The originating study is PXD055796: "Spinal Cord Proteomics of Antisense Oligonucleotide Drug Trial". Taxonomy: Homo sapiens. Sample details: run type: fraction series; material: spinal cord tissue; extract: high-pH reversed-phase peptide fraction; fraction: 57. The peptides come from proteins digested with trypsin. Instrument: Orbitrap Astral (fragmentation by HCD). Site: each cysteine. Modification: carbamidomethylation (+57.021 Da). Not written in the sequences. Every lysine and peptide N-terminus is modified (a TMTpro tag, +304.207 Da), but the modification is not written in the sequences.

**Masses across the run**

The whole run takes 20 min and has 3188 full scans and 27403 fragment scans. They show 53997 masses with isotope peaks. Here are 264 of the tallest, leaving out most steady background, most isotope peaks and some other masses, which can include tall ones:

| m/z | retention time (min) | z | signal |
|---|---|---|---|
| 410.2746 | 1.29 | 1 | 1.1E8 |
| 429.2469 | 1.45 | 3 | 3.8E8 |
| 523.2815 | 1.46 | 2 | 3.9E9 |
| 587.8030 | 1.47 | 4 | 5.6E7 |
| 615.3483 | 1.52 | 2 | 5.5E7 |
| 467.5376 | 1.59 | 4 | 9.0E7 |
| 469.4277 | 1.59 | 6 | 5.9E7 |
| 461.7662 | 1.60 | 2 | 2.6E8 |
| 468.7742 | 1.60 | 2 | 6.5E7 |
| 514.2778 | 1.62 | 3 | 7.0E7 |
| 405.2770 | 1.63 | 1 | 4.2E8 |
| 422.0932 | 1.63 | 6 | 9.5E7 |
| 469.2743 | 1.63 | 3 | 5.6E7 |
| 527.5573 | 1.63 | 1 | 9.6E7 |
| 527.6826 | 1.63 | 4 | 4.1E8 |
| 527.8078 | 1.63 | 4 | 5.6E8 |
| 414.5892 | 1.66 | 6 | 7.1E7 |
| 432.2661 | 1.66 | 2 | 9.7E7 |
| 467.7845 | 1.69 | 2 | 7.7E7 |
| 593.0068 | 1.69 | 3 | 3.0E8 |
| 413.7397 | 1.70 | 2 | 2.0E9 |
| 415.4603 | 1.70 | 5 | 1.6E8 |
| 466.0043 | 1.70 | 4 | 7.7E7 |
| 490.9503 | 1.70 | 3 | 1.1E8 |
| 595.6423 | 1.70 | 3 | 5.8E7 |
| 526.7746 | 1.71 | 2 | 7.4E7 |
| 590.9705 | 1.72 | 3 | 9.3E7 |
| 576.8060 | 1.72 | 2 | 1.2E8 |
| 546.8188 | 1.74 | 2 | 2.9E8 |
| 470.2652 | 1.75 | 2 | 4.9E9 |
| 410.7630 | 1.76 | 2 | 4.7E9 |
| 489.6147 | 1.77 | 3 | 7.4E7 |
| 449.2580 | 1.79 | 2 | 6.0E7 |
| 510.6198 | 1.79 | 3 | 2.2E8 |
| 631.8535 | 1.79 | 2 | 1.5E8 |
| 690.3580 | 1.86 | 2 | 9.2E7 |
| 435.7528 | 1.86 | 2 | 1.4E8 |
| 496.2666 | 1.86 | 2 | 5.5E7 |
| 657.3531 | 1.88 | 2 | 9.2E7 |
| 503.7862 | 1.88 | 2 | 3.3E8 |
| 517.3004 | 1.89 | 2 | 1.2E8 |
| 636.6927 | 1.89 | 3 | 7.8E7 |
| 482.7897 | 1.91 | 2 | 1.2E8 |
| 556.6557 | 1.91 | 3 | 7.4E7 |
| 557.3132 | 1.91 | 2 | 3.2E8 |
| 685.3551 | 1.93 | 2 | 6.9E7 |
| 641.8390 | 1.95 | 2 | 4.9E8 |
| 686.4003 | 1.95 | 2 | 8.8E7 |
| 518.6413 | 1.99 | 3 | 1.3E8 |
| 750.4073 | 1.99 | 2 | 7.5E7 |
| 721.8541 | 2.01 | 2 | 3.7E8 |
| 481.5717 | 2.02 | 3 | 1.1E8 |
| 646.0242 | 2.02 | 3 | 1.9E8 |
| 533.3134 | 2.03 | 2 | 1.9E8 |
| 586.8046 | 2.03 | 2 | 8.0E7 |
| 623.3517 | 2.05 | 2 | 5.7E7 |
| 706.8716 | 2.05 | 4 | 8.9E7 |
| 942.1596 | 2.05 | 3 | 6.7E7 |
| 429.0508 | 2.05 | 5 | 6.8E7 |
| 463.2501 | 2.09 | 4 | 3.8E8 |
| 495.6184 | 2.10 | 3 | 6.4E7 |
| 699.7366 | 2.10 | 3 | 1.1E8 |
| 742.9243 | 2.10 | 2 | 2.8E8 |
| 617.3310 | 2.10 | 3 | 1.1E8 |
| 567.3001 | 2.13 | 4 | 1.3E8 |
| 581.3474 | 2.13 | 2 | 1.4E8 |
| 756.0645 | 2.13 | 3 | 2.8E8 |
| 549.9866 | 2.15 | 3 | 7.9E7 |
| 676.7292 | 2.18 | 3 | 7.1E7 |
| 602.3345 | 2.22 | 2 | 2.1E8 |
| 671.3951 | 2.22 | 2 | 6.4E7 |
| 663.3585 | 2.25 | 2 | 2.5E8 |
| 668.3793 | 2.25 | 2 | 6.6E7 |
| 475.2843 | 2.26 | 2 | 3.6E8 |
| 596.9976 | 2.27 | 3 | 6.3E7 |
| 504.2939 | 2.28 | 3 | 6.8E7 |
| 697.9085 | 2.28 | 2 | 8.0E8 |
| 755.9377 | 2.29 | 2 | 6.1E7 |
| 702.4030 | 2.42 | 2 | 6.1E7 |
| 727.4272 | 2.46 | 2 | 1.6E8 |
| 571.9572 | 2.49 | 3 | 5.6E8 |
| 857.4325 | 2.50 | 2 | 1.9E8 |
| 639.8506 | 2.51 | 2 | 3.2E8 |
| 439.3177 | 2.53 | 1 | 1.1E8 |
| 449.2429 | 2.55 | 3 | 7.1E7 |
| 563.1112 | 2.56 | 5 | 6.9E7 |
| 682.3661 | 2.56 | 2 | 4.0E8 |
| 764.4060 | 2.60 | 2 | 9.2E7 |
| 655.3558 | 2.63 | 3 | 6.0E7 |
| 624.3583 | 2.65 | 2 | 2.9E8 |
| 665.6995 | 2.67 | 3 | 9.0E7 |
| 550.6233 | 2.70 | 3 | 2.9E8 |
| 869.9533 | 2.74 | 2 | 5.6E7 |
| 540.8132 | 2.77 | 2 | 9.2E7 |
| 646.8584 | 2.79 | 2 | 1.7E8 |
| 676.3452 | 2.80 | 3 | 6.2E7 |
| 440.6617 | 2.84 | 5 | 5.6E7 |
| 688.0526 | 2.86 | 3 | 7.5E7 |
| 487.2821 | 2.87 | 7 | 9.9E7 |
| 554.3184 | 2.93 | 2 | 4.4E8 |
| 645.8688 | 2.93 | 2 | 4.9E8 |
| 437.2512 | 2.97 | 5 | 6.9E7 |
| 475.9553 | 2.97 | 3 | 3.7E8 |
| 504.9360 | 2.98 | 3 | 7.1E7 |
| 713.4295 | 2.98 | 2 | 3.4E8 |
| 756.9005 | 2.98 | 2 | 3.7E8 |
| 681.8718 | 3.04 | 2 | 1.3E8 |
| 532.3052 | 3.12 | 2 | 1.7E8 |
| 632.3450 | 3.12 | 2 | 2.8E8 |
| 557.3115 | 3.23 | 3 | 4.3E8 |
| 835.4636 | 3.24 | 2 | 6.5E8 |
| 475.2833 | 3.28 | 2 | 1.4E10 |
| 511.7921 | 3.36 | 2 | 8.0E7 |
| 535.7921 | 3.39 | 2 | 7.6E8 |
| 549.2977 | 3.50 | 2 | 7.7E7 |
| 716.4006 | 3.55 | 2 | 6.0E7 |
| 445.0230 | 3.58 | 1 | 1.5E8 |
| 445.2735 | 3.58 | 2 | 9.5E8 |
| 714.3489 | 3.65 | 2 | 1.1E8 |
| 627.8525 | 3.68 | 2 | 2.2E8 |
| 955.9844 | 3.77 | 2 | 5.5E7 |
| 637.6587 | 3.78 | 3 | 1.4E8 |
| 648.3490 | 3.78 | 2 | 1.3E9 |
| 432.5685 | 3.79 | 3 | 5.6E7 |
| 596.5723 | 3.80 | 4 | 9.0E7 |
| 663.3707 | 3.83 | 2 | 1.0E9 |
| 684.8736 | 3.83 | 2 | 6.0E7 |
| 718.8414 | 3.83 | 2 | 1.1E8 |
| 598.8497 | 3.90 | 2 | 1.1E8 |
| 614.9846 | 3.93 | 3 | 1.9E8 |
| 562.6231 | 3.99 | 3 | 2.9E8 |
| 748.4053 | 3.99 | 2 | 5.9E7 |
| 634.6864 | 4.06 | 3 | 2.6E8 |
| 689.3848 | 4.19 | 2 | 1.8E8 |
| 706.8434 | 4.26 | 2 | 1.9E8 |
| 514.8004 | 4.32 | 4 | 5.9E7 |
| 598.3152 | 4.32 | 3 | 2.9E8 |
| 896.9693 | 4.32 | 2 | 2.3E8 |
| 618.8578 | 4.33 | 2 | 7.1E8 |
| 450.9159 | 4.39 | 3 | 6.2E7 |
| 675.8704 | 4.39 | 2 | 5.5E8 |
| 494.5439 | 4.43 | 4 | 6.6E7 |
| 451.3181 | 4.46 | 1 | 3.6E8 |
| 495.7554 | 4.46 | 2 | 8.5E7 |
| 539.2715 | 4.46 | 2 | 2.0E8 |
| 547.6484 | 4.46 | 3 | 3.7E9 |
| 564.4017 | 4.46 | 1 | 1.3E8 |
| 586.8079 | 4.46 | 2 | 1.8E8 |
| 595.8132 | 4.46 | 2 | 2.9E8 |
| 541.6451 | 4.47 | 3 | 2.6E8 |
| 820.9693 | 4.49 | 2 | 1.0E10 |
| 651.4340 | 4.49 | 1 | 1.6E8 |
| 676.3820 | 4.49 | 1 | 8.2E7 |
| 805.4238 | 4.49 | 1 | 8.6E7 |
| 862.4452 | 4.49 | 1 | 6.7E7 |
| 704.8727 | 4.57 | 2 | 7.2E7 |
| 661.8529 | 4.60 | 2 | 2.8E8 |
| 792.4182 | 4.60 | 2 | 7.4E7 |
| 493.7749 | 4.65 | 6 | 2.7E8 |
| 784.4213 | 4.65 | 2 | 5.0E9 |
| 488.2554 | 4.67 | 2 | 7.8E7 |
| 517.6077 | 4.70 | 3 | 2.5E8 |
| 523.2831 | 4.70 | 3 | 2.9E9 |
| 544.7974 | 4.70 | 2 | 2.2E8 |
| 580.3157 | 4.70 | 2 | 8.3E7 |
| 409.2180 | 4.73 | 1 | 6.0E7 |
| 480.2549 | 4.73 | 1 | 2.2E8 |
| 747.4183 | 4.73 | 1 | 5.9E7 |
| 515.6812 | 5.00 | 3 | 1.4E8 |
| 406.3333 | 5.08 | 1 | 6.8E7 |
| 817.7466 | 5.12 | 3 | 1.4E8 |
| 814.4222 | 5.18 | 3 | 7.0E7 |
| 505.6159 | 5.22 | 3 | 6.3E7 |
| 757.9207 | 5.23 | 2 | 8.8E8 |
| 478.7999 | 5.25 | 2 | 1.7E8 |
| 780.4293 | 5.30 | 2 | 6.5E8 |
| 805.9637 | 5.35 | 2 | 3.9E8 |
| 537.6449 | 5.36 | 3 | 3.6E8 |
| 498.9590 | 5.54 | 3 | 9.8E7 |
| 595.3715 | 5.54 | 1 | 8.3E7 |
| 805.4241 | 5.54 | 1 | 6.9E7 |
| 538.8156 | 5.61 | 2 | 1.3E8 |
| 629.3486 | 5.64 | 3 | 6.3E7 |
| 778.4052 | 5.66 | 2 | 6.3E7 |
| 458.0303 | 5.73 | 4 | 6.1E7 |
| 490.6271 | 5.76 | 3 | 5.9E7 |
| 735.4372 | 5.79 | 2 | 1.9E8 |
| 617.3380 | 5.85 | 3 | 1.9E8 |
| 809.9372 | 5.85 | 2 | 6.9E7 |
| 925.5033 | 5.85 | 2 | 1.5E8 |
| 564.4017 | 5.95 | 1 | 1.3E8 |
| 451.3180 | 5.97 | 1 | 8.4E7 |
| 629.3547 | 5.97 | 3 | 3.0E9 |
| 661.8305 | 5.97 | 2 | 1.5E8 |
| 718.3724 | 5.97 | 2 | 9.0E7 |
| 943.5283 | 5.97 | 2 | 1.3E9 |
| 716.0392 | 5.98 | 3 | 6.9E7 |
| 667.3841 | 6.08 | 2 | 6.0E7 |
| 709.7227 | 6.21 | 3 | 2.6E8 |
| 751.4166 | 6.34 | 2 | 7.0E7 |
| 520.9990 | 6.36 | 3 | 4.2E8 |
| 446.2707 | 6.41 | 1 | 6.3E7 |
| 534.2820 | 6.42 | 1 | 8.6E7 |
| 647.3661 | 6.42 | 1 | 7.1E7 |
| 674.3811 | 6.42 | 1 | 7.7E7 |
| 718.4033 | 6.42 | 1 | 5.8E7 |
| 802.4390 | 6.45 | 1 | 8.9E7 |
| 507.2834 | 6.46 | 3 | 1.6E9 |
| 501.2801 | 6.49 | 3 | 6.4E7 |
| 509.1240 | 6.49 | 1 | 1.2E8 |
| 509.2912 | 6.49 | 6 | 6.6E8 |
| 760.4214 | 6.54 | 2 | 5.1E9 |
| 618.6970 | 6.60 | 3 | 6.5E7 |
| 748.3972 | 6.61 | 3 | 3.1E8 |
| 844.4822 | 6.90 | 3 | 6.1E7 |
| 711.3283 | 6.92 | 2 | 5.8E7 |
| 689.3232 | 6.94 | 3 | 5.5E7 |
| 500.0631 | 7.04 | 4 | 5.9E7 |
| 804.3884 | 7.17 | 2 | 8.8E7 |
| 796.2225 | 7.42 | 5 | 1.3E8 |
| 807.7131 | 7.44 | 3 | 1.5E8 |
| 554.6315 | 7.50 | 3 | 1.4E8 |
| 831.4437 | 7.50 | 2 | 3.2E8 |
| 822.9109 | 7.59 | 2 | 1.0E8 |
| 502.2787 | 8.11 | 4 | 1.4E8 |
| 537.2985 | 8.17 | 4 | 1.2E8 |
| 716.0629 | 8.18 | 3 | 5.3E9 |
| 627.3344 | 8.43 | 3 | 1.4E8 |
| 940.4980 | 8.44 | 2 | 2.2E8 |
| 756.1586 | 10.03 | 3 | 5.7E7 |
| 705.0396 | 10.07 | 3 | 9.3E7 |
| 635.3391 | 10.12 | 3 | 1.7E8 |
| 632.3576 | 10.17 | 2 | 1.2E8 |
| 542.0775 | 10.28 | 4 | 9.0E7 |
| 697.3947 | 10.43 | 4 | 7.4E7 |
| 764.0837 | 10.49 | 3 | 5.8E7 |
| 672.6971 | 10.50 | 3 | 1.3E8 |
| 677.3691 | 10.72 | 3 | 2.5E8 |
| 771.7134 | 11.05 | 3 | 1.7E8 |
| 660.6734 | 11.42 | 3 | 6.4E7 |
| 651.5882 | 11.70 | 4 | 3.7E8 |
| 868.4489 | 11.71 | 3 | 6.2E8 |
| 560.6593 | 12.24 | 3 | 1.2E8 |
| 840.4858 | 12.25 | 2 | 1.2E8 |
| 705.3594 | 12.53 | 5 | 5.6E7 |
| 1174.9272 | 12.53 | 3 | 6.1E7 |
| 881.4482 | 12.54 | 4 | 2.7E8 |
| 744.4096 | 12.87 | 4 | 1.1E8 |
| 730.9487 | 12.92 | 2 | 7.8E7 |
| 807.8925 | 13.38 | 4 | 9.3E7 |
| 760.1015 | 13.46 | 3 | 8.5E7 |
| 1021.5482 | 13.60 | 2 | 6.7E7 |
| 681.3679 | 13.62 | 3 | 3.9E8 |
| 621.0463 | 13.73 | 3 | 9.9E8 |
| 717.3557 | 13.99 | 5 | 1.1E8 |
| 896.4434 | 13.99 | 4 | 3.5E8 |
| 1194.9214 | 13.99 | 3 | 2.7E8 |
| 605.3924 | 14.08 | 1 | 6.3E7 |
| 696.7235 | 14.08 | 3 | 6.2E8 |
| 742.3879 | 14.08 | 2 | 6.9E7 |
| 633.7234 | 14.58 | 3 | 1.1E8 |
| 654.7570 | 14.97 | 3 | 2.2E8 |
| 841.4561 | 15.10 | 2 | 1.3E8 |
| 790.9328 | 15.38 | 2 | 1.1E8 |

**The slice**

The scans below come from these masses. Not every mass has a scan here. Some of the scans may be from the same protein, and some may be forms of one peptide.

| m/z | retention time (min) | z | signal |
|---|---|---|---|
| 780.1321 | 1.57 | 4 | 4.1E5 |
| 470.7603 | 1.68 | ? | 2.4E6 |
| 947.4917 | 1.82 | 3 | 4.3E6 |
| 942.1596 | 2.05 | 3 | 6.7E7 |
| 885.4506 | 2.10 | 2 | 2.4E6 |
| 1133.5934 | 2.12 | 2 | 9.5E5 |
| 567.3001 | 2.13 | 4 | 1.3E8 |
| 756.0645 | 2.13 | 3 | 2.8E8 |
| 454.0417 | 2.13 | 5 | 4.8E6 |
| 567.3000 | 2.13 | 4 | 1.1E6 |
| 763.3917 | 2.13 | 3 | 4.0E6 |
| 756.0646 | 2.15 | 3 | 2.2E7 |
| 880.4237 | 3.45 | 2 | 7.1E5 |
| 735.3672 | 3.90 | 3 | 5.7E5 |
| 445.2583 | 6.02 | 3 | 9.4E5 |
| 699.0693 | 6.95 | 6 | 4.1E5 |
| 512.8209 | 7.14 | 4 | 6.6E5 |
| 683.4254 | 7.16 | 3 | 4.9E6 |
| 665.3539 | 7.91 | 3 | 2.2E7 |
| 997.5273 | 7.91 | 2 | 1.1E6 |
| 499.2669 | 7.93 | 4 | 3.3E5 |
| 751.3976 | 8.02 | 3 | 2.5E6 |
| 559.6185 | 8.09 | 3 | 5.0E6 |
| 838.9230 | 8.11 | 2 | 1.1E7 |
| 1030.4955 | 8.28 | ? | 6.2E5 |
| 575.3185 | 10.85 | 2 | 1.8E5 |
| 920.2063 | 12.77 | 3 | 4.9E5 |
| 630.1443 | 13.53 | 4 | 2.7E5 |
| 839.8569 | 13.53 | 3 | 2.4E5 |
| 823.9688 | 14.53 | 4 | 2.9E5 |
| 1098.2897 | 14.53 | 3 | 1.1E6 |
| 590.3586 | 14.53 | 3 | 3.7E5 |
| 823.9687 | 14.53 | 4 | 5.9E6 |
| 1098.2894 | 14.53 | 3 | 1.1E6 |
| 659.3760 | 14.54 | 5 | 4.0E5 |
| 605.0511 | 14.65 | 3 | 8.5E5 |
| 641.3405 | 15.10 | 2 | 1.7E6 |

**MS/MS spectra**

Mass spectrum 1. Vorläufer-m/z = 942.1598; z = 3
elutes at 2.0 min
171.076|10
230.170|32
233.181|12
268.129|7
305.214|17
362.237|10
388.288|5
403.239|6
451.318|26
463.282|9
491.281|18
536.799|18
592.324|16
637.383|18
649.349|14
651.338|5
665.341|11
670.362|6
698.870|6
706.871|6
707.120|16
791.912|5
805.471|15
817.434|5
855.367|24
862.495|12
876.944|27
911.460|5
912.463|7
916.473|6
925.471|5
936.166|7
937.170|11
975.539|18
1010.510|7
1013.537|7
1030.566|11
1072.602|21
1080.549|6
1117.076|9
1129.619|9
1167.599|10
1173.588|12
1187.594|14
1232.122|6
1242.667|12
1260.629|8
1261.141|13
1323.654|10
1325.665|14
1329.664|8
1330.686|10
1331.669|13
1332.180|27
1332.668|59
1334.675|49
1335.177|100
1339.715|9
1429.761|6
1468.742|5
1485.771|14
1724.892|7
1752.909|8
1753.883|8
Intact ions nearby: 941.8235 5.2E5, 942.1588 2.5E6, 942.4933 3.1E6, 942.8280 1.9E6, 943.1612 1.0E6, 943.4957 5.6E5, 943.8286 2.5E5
Candidate: GETGPAGRP[Oxidation]GEVGPP[Oxidation]GPP[Oxidation]GPAGEK 70%; else something unlisted 30%
From: Collagen alpha-1(I) chain (COL1A1, P02452), if the peptide is right
Interpreted peaks:
int P[Oxidation]G 171.076
int GPP[Oxidation] 268.129
cleaved tag 305.214
b1 362.237
y5^2 403.239
y1 451.318
a2 463.282
b2 491.281
y8^2 536.799
b3 592.324
y3 637.383
b4 649.349
b11^2 665.341
y11^2 670.362
y12^2 698.870
b14^2 791.912
y5 805.471
b6 817.434
y6 862.495
b16^2 876.944
b17-18^2 916.473
b17^2 925.471
precursor-18^3 936.166
y7 975.539
b19^2 1010.510
b8-17 1013.537
b8 1030.566
y8 1072.602
y21^2 1117.076
y9 1129.619
y22^2 1167.599
b23^2 1187.594
y23^2 1232.122
y10 1242.667
b11 1329.664
y11 1339.715
b13-17 1468.742
b13 1485.771
a16 1724.892
b16 1752.909

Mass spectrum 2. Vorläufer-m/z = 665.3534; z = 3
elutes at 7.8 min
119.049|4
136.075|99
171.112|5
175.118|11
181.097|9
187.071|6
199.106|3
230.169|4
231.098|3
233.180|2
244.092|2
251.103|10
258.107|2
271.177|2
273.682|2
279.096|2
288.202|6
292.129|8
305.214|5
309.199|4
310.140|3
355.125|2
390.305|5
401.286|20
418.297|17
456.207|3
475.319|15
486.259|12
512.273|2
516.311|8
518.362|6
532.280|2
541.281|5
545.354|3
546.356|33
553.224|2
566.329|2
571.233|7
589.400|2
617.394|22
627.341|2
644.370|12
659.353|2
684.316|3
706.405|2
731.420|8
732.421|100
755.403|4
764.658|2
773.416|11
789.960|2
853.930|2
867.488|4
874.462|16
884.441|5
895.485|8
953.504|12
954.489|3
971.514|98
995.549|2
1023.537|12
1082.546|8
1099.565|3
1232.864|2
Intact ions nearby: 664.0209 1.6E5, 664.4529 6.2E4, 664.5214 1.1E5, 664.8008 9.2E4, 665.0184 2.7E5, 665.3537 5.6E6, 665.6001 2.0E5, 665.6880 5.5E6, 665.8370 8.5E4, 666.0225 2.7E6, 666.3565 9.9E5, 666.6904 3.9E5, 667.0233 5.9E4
Candidate: IGAADYQPTEQDILR 99%
From: Guanine nucleotide-binding protein G(o) subunit alpha (GNAO1, P09471)
Interpreted peaks:
imm(Y) 136.075
int PT-28 171.112
y1 175.118
int PT-18 181.097
int AD 187.071
int PT 199.106
int TE 231.098
int QD 244.092
int DY-28 251.103
int EQ 258.107
y2-17 271.177
int DY 279.096
y2 288.202
int YQ 292.129
cleaved tag 305.214
a1 390.305
y3 401.286
b1 418.297
int QPTE 456.207
b2 475.319
y8^2 486.259
y4 516.311
a3 518.362
y9-18^2 541.281
b3 546.356
int PTEQD 571.233
a4 589.400
b4 617.394
y5-17 627.341
y5 644.370
precursor-18^3 659.353
int PTEQDI 684.316
b5 732.421
y6-18 755.403
y6 773.416
a6 867.488
y7 874.462
b6 895.485
y8-18 953.504
y8-17 954.489
y8 971.514
a7 995.549
b7 1023.537
y9-17 1082.546
y9 1099.565

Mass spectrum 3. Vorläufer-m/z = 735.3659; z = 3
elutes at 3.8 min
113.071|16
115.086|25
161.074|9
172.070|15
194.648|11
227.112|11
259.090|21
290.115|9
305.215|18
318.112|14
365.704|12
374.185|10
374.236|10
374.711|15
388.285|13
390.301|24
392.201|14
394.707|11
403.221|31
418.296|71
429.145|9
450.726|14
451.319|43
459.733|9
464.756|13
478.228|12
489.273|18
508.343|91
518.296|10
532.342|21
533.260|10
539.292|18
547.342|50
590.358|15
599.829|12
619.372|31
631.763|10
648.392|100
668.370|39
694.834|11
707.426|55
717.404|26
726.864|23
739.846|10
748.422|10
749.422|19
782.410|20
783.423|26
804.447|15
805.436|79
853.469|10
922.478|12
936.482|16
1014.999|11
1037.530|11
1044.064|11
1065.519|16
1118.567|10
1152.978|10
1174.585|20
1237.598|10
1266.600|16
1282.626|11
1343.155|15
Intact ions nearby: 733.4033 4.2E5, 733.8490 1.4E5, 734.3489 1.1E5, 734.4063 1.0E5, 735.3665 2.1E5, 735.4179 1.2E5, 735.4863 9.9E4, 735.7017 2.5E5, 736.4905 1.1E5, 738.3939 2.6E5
Candidate: LNSEGMEEARN[Deamidated]CGK 90%
From: Bisphosphoglycerate mutase (BPGM, P07738)
Interpreted peaks:
cleaved tag 305.215
int EGM 318.112
a1 390.301
y4^2 392.201
b1 418.296
y1 451.319
y2 508.343
b2 532.342
b3 619.372
y3 668.370
b4 748.422
b5 805.436
y5-17 922.478
b6 936.482
a7 1037.530
b7 1065.519

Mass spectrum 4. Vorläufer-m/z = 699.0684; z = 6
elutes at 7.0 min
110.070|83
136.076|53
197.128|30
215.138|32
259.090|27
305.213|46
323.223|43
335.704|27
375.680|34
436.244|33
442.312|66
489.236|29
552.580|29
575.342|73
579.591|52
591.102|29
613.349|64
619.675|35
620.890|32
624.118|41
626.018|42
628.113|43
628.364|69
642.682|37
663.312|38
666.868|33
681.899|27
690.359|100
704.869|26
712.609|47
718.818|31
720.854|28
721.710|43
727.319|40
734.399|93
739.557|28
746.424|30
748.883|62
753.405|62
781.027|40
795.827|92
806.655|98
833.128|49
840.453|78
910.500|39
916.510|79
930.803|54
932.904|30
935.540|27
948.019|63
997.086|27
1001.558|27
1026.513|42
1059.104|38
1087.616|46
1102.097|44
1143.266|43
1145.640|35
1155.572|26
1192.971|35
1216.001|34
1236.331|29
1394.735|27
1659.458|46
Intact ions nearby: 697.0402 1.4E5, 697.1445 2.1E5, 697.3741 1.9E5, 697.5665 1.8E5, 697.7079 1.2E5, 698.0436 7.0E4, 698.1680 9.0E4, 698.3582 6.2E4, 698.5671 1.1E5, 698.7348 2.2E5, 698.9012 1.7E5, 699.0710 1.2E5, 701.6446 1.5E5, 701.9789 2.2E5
Candidate: no peptide assigned

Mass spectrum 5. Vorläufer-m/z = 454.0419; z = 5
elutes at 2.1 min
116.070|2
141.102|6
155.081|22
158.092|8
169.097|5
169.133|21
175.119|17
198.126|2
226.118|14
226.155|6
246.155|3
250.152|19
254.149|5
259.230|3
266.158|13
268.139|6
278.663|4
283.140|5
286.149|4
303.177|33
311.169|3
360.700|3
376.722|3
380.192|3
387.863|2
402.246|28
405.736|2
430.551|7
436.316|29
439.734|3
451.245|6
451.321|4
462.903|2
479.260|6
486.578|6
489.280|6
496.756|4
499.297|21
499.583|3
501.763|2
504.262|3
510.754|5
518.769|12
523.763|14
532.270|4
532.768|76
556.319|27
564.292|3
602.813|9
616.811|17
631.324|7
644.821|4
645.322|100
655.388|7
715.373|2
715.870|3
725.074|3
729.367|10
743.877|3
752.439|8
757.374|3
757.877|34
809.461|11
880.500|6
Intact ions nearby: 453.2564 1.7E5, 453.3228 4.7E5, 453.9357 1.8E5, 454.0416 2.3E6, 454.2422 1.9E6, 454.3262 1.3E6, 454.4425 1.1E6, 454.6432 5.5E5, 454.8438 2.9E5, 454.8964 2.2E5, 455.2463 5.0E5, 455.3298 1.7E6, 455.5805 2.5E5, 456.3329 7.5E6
Candidate: SGDRGETGPAGPAGPVGPVGAR 99%
From: Collagen alpha-1(I) chain (COL1A1, P02452)
Interpreted peaks:
int PA-28 141.102
int GP 155.081
y1-17 158.092
int PA 169.097
y1 175.119
int GPA 226.118
y2 246.155
y5^2 250.152
int GPV 254.149
y6^2 278.663
int GPAG 283.140
y3-17 286.149
y3 303.177
int GPVG 311.169
b4^2 360.700
y8^2 376.722
y4 402.246
int PAGPVG 479.260
y11^2 489.280
y5 499.297
b8-18^2 523.763
b8^2 532.768
y6 556.319
b3 564.292
b10^2 616.811
b11^2 645.322
y7 655.388
b13^2 729.367
y8 752.439
b14^2 757.877
y9 809.461
y10 880.500

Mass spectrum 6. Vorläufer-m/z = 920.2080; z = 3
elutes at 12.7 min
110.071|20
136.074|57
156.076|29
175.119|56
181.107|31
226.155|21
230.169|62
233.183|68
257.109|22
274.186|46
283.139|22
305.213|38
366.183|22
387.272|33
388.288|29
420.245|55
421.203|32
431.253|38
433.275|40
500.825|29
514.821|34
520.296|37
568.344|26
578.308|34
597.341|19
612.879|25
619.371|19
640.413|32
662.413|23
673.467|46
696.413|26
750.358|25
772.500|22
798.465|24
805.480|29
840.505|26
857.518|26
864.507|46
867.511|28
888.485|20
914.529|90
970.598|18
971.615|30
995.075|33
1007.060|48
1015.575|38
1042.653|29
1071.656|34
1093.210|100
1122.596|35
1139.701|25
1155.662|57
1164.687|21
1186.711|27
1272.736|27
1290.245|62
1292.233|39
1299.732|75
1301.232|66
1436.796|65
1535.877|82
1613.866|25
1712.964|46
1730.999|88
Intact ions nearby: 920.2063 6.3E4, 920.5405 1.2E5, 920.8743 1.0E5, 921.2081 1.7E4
Candidate: QYKPVVYSNTIQSLAAIVR 99%
From: Guanine nucleotide-binding protein G(o) subunit alpha (GNAO1, P09471)
Interpreted peaks:
imm(Y) 136.074
y1 175.119
y2 274.186
cleaved tag 305.213
y3 387.272
b1 433.275
b3^2 514.821
a2 568.344
b5^2 612.879
b6^2 662.413
y8-17 840.505
y8 857.518
precursor-17^3 914.529
y9 970.598
b12-17^2 1007.060
b12^2 1015.575
y10 1071.656
y12 1272.736
y16-18 1712.964
y16 1730.999

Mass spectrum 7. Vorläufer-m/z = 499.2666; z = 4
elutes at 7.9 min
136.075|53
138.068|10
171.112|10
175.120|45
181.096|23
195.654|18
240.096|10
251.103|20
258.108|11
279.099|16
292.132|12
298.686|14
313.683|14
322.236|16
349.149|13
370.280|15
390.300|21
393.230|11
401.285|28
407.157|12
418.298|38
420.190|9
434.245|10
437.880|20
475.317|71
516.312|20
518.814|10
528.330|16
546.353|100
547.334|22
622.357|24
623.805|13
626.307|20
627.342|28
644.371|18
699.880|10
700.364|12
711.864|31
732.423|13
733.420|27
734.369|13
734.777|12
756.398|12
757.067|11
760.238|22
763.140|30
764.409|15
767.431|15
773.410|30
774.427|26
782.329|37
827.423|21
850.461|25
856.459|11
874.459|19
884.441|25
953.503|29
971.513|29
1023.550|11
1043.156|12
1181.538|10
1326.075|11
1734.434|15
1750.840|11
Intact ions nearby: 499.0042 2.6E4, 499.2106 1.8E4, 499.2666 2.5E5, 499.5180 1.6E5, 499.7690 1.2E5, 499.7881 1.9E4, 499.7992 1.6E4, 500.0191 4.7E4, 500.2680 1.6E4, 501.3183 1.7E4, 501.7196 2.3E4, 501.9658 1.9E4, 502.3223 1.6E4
The same neutral mass as scan 2, in a different charge state and at about the same time. The peaks in common include scan 2's b7, y1, y3, y4, y5, y6, y7 and y8.
Candidate: IGAADYQPTEQDILR 99%
From: Guanine nucleotide-binding protein G(o) subunit alpha (GNAO1, P09471)
Interpreted peaks:
imm(Y) 136.075
y1 175.120
int EQ-18 240.096
int DY-28 251.103
int EQ 258.108
int DY 279.099
y5-18^2 313.683
a1 390.300
y3 401.285
int DYQ 407.157
b1 418.298
b2 475.317
y4 516.312
b3 546.353
y5-17 627.342
y5 644.371
b5 732.423
y6-17 756.398
y6 773.410
y7-18 856.459
y7 874.459
y8-18 953.503
y8 971.513
b7 1023.550

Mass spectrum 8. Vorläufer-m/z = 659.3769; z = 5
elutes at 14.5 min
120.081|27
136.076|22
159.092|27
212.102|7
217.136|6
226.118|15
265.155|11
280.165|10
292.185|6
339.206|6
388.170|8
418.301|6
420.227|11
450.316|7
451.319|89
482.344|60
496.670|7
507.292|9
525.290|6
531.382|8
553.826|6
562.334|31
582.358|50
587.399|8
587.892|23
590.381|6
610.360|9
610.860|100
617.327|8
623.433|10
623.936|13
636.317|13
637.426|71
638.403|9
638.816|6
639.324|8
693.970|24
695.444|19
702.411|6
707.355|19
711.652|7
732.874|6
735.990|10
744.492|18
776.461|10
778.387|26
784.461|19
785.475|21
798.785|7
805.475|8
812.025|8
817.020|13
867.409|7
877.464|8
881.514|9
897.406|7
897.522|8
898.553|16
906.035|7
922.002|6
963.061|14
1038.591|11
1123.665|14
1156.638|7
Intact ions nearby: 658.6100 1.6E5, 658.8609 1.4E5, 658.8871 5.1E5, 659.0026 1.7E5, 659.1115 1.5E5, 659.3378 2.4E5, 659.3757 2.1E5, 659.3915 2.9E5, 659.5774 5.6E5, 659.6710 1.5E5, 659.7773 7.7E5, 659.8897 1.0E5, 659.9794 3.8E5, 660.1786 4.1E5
Candidate: LLKPGGVLTYCNLTSWGELMK 99%
From: Guanidinoacetate N-methyltransferase (GAMT, Q14353)
Interpreted peaks:
imm(Y) 136.076
imm(W) 159.092
int PGG 212.102
b1 418.301
y1 451.319
b3^2 482.344
y6-18^2 525.290
b2 531.382
y2 582.358
b6^2 587.892
b7^2 637.426
b8^2 693.970
y3 695.444
b9^2 744.492
b10-18^2 817.020
y5 881.514
b11-17^2 897.522
b11^2 906.035
b12^2 963.061

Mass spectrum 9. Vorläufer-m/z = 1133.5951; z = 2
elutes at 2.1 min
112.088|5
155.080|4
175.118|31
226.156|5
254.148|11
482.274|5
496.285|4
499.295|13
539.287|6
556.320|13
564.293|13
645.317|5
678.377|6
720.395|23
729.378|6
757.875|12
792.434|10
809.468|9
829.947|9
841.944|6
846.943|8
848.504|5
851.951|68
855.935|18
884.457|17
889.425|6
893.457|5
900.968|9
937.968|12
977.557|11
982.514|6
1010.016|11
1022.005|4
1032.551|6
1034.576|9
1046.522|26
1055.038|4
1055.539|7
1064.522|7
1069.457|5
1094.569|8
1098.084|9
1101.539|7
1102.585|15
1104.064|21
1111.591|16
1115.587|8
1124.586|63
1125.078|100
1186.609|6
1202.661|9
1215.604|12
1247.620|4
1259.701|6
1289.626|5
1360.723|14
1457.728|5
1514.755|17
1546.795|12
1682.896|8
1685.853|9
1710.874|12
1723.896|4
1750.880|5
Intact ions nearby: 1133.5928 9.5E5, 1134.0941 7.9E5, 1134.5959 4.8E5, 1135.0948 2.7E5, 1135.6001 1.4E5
Same neutral mass as scan 5, at another charge and at about the same time. Recurring here: that scan's b3, b11^2, b13^2, b14^2, y1, y5, y6 and y9.
Candidate: SGDRGETGPAGPAGPVGPVGAR 99%
From: Collagen alpha-1(I) chain (COL1A1, P02452)
Interpreted peaks:
imm(R-17) 112.088
int GP 155.080
y1 175.118
int GPV 254.148
y5-17 482.274
y5 499.295
y6-17 539.287
y6 556.320
b3 564.293
b11^2 645.317
b4 720.395
b13^2 729.378
b14^2 757.875
y9-17 792.434
y9 809.468
b16-18^2 846.943
y19^2 851.951
b16^2 855.935
b17^2 884.457
b6-17 889.425
y20-17^2 900.968
y21^2 937.968
y11 977.557
b19^2 982.514
y12 1034.576
b21^2 1046.522
b8 1064.522
precursor-18^2 1124.586
precursor-17^2 1125.078
y14 1202.661
b10-17 1215.604
y15 1259.701
b11 1289.626
y16 1360.723
b13 1457.728
b14 1514.755
y18 1546.795
y19-17 1685.853
b16 1710.874
b17-17 1750.880

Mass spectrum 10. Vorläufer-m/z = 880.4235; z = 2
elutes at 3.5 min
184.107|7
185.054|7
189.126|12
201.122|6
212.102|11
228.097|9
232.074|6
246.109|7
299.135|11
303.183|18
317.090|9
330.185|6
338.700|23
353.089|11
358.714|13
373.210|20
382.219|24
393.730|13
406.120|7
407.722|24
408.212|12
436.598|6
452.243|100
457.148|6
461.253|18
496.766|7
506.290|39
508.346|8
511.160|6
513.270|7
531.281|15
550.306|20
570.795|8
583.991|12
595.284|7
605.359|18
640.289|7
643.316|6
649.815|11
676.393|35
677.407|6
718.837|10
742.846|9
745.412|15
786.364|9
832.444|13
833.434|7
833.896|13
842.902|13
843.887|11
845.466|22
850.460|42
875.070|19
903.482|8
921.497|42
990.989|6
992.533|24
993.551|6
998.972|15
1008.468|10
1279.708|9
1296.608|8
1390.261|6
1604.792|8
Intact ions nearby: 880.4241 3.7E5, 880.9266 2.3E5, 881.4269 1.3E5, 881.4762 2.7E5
Candidate: SNVASSAACSSASSLG 90%
From: Alpha-internexin (INA, Q16352)
Interpreted peaks:
y2 189.126
int ASS-18 228.097
int ASS 246.109
b2 506.290
b3 605.359
b4 676.393
b5-18 745.412
b6-18 832.444
b6-17 833.434
b6 850.460
b7-18 903.482
b7 921.497
b8 992.533

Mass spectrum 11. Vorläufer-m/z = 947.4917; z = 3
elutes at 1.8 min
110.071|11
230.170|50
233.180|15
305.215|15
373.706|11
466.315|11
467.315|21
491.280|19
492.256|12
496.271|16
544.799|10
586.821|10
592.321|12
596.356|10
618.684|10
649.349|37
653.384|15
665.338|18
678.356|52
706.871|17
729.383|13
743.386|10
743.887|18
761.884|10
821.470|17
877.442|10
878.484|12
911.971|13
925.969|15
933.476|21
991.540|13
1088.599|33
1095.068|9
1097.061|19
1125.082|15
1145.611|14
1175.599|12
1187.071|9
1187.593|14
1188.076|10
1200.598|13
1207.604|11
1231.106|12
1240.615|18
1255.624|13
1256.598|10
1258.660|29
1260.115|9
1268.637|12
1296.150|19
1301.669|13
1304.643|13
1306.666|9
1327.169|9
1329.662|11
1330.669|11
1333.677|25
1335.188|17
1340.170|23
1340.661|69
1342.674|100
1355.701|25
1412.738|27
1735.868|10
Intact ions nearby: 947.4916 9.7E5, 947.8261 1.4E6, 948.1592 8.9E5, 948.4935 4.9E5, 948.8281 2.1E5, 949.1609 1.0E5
Candidate: no peptide assigned

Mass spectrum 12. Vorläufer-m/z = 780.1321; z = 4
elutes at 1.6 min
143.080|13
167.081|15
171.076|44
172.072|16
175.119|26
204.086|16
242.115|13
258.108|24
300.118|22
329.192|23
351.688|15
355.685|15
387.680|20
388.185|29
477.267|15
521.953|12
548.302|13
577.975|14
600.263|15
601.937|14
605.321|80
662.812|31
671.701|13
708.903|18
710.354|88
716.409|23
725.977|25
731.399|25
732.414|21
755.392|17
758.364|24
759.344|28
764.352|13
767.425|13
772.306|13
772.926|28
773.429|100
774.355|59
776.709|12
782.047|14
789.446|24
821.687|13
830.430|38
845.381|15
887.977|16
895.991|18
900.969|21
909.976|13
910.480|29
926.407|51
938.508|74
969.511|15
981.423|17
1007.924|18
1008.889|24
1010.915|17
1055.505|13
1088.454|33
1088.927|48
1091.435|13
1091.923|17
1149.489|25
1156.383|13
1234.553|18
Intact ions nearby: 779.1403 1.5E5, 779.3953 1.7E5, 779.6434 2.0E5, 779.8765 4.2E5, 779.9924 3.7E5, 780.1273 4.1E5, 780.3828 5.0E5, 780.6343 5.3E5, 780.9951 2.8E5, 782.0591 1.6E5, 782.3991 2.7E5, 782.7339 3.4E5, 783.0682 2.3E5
Candidate: GDAGPAGPKGEP[Oxidation]GSP[Oxidation]GENGAP[Oxidation]GQM[Oxidation]GPR 35%; else something unlisted 65%
From: Collagen alpha-1(I) chain (COL1A1, P02452), if the peptide is right
Interpreted peaks:
y1 175.119
int GAP[Oxidation] 242.115
int P[Oxidation]GS 258.108
int GEP[Oxidation] 300.118
y3 329.192
y7^2 387.680
b2 477.267
b3 548.302
b4 605.321
b10^2 708.903
y7-64 710.354
b6-18 755.392
b11^2 773.429
y7 774.355
b7 830.430

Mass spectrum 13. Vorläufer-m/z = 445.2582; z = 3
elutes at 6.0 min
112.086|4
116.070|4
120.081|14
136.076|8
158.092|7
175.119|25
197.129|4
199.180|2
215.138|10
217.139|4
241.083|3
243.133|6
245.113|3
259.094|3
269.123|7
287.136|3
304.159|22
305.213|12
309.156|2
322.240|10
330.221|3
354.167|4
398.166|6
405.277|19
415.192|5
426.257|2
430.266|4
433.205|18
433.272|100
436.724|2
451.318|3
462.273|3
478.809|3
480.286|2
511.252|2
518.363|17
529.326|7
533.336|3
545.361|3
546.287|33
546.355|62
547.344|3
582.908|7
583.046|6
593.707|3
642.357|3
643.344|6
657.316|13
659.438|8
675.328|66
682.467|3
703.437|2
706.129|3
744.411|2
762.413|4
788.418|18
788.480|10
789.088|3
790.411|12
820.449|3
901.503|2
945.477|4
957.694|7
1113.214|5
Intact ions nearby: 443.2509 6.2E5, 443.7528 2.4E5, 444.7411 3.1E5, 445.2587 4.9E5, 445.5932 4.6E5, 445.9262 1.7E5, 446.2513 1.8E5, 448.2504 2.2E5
Candidate: QILELEER 99%
From: Alpha-internexin (INA, Q16352)
Interpreted peaks:
imm(R-17) 112.086
y1-17 158.092
y1 175.119
int LE-28 215.138
int EE-18 241.083
int LE 243.133
int EE 259.094
y2-17 287.136
y2 304.159
cleaved tag 305.213
a1 405.277
y3-18 415.192
y3 433.205
b1 433.272
a2 518.363
b2-17 529.326
y4 546.287
b2 546.355
y5-18 657.316
b3 659.438
y5 675.328
y6 788.418
b4 788.480
y7 901.503

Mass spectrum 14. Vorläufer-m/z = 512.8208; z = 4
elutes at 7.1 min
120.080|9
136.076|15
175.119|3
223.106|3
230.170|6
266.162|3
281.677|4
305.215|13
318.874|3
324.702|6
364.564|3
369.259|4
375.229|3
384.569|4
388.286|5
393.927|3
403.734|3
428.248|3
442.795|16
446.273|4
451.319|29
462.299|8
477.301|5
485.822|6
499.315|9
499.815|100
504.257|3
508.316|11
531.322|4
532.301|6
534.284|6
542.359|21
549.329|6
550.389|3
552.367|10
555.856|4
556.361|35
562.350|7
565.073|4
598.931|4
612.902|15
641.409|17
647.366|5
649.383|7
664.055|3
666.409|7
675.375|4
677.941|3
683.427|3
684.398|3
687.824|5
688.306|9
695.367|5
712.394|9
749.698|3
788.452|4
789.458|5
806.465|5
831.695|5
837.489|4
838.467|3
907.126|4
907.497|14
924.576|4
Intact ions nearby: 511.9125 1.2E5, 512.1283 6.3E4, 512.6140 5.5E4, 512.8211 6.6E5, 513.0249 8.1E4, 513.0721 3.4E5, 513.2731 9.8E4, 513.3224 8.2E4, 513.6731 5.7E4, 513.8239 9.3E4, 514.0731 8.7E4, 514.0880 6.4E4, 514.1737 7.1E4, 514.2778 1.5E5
Candidate: KFNILGTNTK 99%
From: Signal transducer and activator of transcription 3 (STAT3, P40763)
Interpreted peaks:
imm(F) 120.080
cleaved tag 305.215
y3-18^2 324.702
b1^2 369.259
y4-18^2 375.229
y5-18^2 403.734
b2^2 442.795
y1 451.319
b3^2 499.815
precursor-18^4 508.316
y2 552.367
b4^2 556.361
b5^2 612.902
b6^2 641.409
y9-18^2 647.366
y3-17 649.383
y3 666.409
b7-17^2 683.427
y5-18 806.465

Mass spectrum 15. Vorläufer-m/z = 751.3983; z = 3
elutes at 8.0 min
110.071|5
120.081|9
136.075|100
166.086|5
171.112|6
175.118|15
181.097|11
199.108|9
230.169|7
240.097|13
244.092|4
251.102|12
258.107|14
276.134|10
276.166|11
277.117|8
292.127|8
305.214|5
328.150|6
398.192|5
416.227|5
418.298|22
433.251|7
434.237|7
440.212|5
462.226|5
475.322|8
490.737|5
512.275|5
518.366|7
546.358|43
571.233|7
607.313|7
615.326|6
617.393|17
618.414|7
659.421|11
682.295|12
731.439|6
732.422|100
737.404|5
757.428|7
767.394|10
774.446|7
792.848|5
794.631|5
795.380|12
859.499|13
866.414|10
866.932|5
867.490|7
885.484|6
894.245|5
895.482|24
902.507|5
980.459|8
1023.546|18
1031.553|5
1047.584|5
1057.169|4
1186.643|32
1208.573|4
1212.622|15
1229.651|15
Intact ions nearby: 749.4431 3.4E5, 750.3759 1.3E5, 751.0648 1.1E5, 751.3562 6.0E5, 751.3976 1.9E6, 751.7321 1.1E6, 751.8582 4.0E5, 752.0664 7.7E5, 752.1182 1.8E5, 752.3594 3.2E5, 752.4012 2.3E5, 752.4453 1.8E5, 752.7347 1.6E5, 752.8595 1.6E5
Compared with scan 2, the neutral mass is about 258.13 Da heavier. The peaks in common include scan 2's b1, b2, b3, b4, b5, b6, b7 and y1. Shifted by that mass: that scan's y3 to 659.421 (y5 here), y4 to 774.446 (y6 here), y5 to 902.507 (y7 here), y6 to 1031.553 (y8 here), y8 to 1229.651 (y10 here).
Candidate: IGAADYQPTEQDILR[Deamidated]TR 90%
From: Guanine nucleotide-binding protein G(o) subunit alpha (GNAO1, P09471)
Interpreted peaks:
imm(Y) 136.075
int PT-28 171.112
y1 175.118
int PT-18 181.097
int PT 199.108
int EQ-18 240.097
int QD 244.092
int EQ 258.107
y2 276.166
int YQ 292.127
cleaved tag 305.214
int PTE 328.150
y3-17 416.227
b1 418.298
y3 433.251
b2 475.322
a3 518.366
b3 546.358
int PTEQD 571.233
y10^2 615.326
b4 617.393
y5 659.421
b5 732.422
y6-17 757.428
y6 774.446
a6 867.490
y7-17 885.484
b6 895.482
y7 902.507
b7 1023.546
y8 1031.553
y10-17 1212.622
y10 1229.651

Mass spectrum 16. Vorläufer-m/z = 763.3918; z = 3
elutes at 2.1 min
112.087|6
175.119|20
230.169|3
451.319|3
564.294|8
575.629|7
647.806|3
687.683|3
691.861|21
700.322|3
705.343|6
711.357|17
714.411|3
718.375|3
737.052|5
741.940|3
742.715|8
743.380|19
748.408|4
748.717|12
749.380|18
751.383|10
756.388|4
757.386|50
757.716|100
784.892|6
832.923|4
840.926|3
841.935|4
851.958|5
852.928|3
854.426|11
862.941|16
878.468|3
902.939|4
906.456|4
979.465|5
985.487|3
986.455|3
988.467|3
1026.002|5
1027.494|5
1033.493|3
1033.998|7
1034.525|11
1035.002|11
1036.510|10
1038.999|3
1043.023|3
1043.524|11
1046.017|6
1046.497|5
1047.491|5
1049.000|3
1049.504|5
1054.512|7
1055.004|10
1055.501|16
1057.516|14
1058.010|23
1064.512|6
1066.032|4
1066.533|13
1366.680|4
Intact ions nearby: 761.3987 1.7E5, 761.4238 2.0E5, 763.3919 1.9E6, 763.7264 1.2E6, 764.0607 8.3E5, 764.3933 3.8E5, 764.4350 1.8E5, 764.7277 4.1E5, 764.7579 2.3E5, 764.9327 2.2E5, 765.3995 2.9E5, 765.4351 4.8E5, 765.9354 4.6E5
Candidate: unidentified

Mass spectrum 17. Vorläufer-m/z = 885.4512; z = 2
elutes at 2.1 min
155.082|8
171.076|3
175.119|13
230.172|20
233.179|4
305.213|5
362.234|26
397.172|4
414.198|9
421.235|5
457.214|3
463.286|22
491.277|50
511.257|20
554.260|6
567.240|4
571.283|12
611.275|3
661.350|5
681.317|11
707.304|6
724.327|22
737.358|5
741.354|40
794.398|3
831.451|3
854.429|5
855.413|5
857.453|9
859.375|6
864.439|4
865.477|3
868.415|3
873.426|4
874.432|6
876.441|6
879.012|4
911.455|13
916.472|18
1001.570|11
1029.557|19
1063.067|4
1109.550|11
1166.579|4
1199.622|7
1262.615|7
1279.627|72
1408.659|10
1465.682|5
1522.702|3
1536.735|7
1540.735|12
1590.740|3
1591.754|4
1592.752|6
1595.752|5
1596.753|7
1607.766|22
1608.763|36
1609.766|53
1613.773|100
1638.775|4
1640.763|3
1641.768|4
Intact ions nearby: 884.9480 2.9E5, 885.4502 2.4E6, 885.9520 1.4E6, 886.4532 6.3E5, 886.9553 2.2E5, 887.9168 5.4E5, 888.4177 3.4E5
Candidate: GEP[Oxidation]GPTGLP[Oxidation]GPP[Oxidation]GER 70%; else something unlisted 30%
From: Collagen alpha-1(I) chain (COL1A1, P02452), if the peptide is right
Interpreted peaks:
int GP 155.082
int P[Oxidation]G 171.076
y1 175.119
cleaved tag 305.213
b1 362.234
int EP[Oxidation]GP 397.172
a2 463.286
b2 491.277
y5-17 554.260
int P[Oxidation]GPP[Oxidation]GE 567.240
y5 571.283
y6-17 611.275
b4 661.350
y7-17 724.327
y7 741.354
y8 854.429
precursor-18^2 876.441
y9 911.455
b7 916.472
b8 1029.557
y11 1109.550
y12 1166.579
b10 1199.622
y13-17 1262.615
y13 1279.627
y14 1408.659

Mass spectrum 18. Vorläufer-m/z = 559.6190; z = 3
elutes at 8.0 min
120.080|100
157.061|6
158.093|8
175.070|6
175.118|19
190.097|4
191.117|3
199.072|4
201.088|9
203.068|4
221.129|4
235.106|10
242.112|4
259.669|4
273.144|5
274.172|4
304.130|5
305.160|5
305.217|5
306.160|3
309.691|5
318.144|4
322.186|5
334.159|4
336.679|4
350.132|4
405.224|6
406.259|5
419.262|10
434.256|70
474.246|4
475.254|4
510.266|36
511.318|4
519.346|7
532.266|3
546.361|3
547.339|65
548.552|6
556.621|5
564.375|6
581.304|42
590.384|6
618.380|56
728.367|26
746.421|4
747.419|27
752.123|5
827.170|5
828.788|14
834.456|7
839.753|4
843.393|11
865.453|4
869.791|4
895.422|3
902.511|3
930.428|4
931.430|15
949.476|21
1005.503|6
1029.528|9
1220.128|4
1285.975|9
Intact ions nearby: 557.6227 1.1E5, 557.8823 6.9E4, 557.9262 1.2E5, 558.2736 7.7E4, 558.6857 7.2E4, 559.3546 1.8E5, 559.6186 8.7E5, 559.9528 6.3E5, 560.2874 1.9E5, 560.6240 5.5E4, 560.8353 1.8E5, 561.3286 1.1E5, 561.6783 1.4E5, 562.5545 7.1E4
Candidate: ELAESDFASTFR 99%
From: COP9 signalosome complex subunit 7a (COPS7A, Q9UBW8)
Interpreted peaks:
imm(F) 120.080
y1-17 158.093
int SD-28 175.070
y1 175.118
int AE 201.088
int SD 203.068
y2-17 305.160
y2 322.186
int SDF 350.132
y3-18 405.224
a1 406.259
b1 434.256
y4 510.266
a2 519.346
b2 547.339
y5 581.304
a3 590.384
b3 618.380
y6 728.367
b4 747.419
b5 834.456
y7 843.393
y8 930.428
b6 949.476

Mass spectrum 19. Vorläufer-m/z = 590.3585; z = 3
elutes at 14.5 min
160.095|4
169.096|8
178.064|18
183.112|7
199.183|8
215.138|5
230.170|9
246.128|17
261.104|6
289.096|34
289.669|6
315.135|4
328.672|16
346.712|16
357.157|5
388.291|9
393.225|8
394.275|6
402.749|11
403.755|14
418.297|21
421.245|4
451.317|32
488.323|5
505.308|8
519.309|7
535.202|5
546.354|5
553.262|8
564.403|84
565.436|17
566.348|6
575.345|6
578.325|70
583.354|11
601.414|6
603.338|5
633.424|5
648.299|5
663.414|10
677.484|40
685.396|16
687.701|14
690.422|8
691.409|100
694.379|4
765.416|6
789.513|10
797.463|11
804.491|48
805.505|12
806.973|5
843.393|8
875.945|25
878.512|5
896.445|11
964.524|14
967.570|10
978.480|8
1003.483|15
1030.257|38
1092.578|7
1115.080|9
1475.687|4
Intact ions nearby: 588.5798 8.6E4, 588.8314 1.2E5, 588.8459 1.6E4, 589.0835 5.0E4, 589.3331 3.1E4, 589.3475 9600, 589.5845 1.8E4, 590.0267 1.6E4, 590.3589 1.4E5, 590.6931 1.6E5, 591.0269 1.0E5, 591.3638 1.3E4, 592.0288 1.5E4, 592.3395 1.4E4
Candidate: LCILCQILK 99%
From: Spatacsin (SPG11, Q96JI7)
Interpreted peaks:
int CQ 289.096
b1 418.297
y1 451.317
y2 564.403
b2 578.325
a3 663.414
y3 677.484
b3 691.409
b4 804.491
b5 964.524
b6 1092.578

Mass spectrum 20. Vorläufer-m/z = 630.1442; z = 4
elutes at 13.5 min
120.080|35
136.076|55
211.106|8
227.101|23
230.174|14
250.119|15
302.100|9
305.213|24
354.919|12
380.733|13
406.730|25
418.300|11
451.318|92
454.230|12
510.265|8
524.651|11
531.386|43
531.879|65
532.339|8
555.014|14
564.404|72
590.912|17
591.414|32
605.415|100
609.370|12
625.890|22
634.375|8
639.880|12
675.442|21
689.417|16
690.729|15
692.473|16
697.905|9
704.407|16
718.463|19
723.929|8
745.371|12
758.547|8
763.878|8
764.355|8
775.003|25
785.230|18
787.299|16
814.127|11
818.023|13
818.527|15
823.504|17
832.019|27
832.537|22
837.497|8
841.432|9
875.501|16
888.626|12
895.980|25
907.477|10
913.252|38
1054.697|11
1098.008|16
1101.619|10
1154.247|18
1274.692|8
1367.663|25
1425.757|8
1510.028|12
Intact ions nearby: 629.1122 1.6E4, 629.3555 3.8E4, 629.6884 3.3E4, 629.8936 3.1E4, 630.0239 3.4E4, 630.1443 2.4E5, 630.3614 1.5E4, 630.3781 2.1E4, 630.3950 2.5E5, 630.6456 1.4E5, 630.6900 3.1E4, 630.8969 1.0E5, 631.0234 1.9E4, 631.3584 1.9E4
Candidate: LLVKFPELNYQLK 99%
From: Signal transducer and activator of transcription 3 (STAT3, P40763)
Interpreted peaks:
imm(F) 120.080
imm(Y) 136.076
int PE 227.101
cleaved tag 305.213
b1 418.300
y1 451.318
int PELN 454.230
b2 531.386
b4^2 531.879
y2 564.404
b5^2 605.415
precursor-17^4 625.890
y3-17 675.442
b7^2 718.463
b8^2 775.003
b9-17^2 823.504
b9^2 832.019

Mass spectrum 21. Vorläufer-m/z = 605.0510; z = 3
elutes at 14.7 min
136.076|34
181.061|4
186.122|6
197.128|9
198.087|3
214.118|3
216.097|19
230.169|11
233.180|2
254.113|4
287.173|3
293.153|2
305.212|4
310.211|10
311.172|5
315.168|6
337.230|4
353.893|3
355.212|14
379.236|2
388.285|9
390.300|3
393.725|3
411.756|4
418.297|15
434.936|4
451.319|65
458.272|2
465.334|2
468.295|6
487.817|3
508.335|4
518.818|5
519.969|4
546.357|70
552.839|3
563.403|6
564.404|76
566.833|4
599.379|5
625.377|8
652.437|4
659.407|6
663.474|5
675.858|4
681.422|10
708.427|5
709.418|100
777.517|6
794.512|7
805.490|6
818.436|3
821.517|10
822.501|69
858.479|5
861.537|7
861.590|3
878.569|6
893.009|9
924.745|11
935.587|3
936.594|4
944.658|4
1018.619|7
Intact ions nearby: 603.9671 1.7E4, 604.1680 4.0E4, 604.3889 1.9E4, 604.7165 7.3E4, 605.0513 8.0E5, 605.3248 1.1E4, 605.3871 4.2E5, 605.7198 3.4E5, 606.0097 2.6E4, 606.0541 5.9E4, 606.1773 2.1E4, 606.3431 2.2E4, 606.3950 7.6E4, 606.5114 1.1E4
Candidate: LQYIITNVLK 99%
From: Ubiquitin-conjugating enzyme E2 variant 3 (UEVLD, Q8IX04)
Interpreted peaks:
imm(Y) 136.076
int NV-28 186.122
int TN-18 198.087
int NV 214.118
int TN 216.097
cleaved tag 305.212
int TNV 315.168
a1 390.300
b1 418.297
y1 451.319
y6-17^2 487.817
b2 546.357
y2 564.404
precursor-17^3 599.379
y3 663.474
a3 681.422
b3 709.418
y4 777.517
a4 794.512
b4-17 805.490
b4 822.501
y5-17 861.537
y5 878.569
b5 935.587
b6-18 1018.619

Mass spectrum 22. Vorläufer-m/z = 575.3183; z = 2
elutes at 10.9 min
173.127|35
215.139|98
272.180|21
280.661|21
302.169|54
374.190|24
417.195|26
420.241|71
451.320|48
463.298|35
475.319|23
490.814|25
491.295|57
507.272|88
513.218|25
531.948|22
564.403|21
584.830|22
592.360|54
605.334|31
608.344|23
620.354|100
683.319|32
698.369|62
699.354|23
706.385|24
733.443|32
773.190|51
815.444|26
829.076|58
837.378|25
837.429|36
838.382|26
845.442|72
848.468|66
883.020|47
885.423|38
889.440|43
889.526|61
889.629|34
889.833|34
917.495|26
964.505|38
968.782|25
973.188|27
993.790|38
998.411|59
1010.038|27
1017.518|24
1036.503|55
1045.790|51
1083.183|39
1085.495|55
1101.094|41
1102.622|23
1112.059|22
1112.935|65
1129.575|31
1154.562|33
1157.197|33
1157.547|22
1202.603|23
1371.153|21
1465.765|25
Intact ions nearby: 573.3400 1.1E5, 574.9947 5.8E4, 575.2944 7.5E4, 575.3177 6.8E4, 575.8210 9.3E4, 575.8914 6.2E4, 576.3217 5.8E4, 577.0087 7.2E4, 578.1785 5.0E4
Candidate: DSLIDS[Dehydrated]LT 55%; else DSLIDSLT[Dehydrated] 30%
Localization is not certain.
From: Eukaryotic translation initiation factor 6 (EIF6, P56537)
Interpreted peaks (top candidate):
y2-18 215.139
y3 302.169
y4 417.195
b1 420.241
b2 507.272
a3 592.360
b3 620.354
b4 733.443
b5 848.468
b6 917.495

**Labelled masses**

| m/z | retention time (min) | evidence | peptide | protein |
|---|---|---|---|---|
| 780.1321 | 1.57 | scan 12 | GDAGPAGPKGEP[Oxidation]GSP[Oxidation]GENGAP[Oxidation]GQM[Oxidation]GPR (only a guess) | COL1A1, if the peptide is right |
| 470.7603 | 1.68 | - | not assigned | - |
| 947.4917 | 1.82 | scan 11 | not assigned | - |
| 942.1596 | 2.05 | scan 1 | GETGPAGRP[Oxidation]GEVGPP[Oxidation]GPP[Oxidation]GPAGEK (uncertain) | COL1A1, if the peptide is right |
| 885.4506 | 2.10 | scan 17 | GEP[Oxidation]GPTGLP[Oxidation]GPP[Oxidation]GER (uncertain) | COL1A1, if the peptide is right |
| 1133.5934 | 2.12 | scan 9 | SGDRGETGPAGPAGPVGPVGAR | COL1A1 |
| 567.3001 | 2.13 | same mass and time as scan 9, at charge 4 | SGDRGETGPAGPAGPVGPVGAR | COL1A1 |
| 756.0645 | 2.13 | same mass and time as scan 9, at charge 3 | SGDRGETGPAGPAGPVGPVGAR | COL1A1 |
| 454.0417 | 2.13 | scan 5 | SGDRGETGPAGPAGPVGPVGAR | COL1A1 |
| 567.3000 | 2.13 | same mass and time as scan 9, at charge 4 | SGDRGETGPAGPAGPVGPVGAR | COL1A1 |
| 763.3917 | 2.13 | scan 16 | not assigned | - |
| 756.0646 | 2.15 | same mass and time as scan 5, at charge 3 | SGDRGETGPAGPAGPVGPVGAR | COL1A1 |
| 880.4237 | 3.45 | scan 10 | SNVASSAACSSASSLG | INA |
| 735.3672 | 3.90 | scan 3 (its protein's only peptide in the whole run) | LNSEGMEEARN[Deamidated]CGK | BPGM (rests on one peptide) |
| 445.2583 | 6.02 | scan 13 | QILELEER | INA |
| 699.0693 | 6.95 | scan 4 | not assigned | - |
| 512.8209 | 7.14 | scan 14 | KFNILGTNTK | STAT3 |
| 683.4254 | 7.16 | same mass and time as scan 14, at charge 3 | KFNILGTNTK | STAT3 |
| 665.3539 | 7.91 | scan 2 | IGAADYQPTEQDILR | GNAO1 |
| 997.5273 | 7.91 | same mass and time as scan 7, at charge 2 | IGAADYQPTEQDILR | GNAO1 |
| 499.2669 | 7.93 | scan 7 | IGAADYQPTEQDILR | GNAO1 |
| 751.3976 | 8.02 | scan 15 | IGAADYQPTEQDILR[Deamidated]TR | GNAO1 |
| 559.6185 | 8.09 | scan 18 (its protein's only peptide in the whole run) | ELAESDFASTFR | COPS7A (rests on one peptide) |
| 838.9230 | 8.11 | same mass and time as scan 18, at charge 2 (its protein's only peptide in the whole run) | ELAESDFASTFR | COPS7A (rests on one peptide) |
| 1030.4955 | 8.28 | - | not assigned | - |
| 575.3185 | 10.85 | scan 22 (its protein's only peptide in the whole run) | DSLIDS[Dehydrated]LT (site uncertain) | EIF6 (rests on one peptide) |
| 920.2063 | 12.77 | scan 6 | QYKPVVYSNTIQSLAAIVR | GNAO1 |
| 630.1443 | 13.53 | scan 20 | LLVKFPELNYQLK | STAT3 |
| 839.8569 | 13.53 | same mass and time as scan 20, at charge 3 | LLVKFPELNYQLK | STAT3 |
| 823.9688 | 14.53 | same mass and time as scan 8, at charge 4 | LLKPGGVLTYCNLTSWGELMK | GAMT |
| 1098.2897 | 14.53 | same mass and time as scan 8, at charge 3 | LLKPGGVLTYCNLTSWGELMK | GAMT |
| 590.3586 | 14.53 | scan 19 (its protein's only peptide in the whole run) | LCILCQILK | SPG11 (rests on one peptide) |
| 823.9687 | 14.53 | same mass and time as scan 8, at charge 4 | LLKPGGVLTYCNLTSWGELMK | GAMT |
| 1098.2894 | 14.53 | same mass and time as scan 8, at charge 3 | LLKPGGVLTYCNLTSWGELMK | GAMT |
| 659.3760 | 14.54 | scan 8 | LLKPGGVLTYCNLTSWGELMK | GAMT |
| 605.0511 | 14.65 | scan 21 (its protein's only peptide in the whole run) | LQYIITNVLK | UEVLD (rests on one peptide) |
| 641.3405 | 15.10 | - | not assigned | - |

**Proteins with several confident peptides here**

- Scans 2, 6, 7 and 15: 3 peptides of Guanine nucleotide-binding protein G(o) subunit alpha (GNAO1, P09471). These scans cover residues 68-86 and 163-179 of its 354 residues.
- Scans 10 and 13: 2 peptides of Alpha-internexin (INA, Q16352). These scans cover residues 46-61 and 339-346 of its 499 residues.
- Scans 14 and 20: 2 peptides of Signal transducer and activator of transcription 3 (STAT3, P40763). These scans cover residues 351-363 and 383-392 of its 770 residues.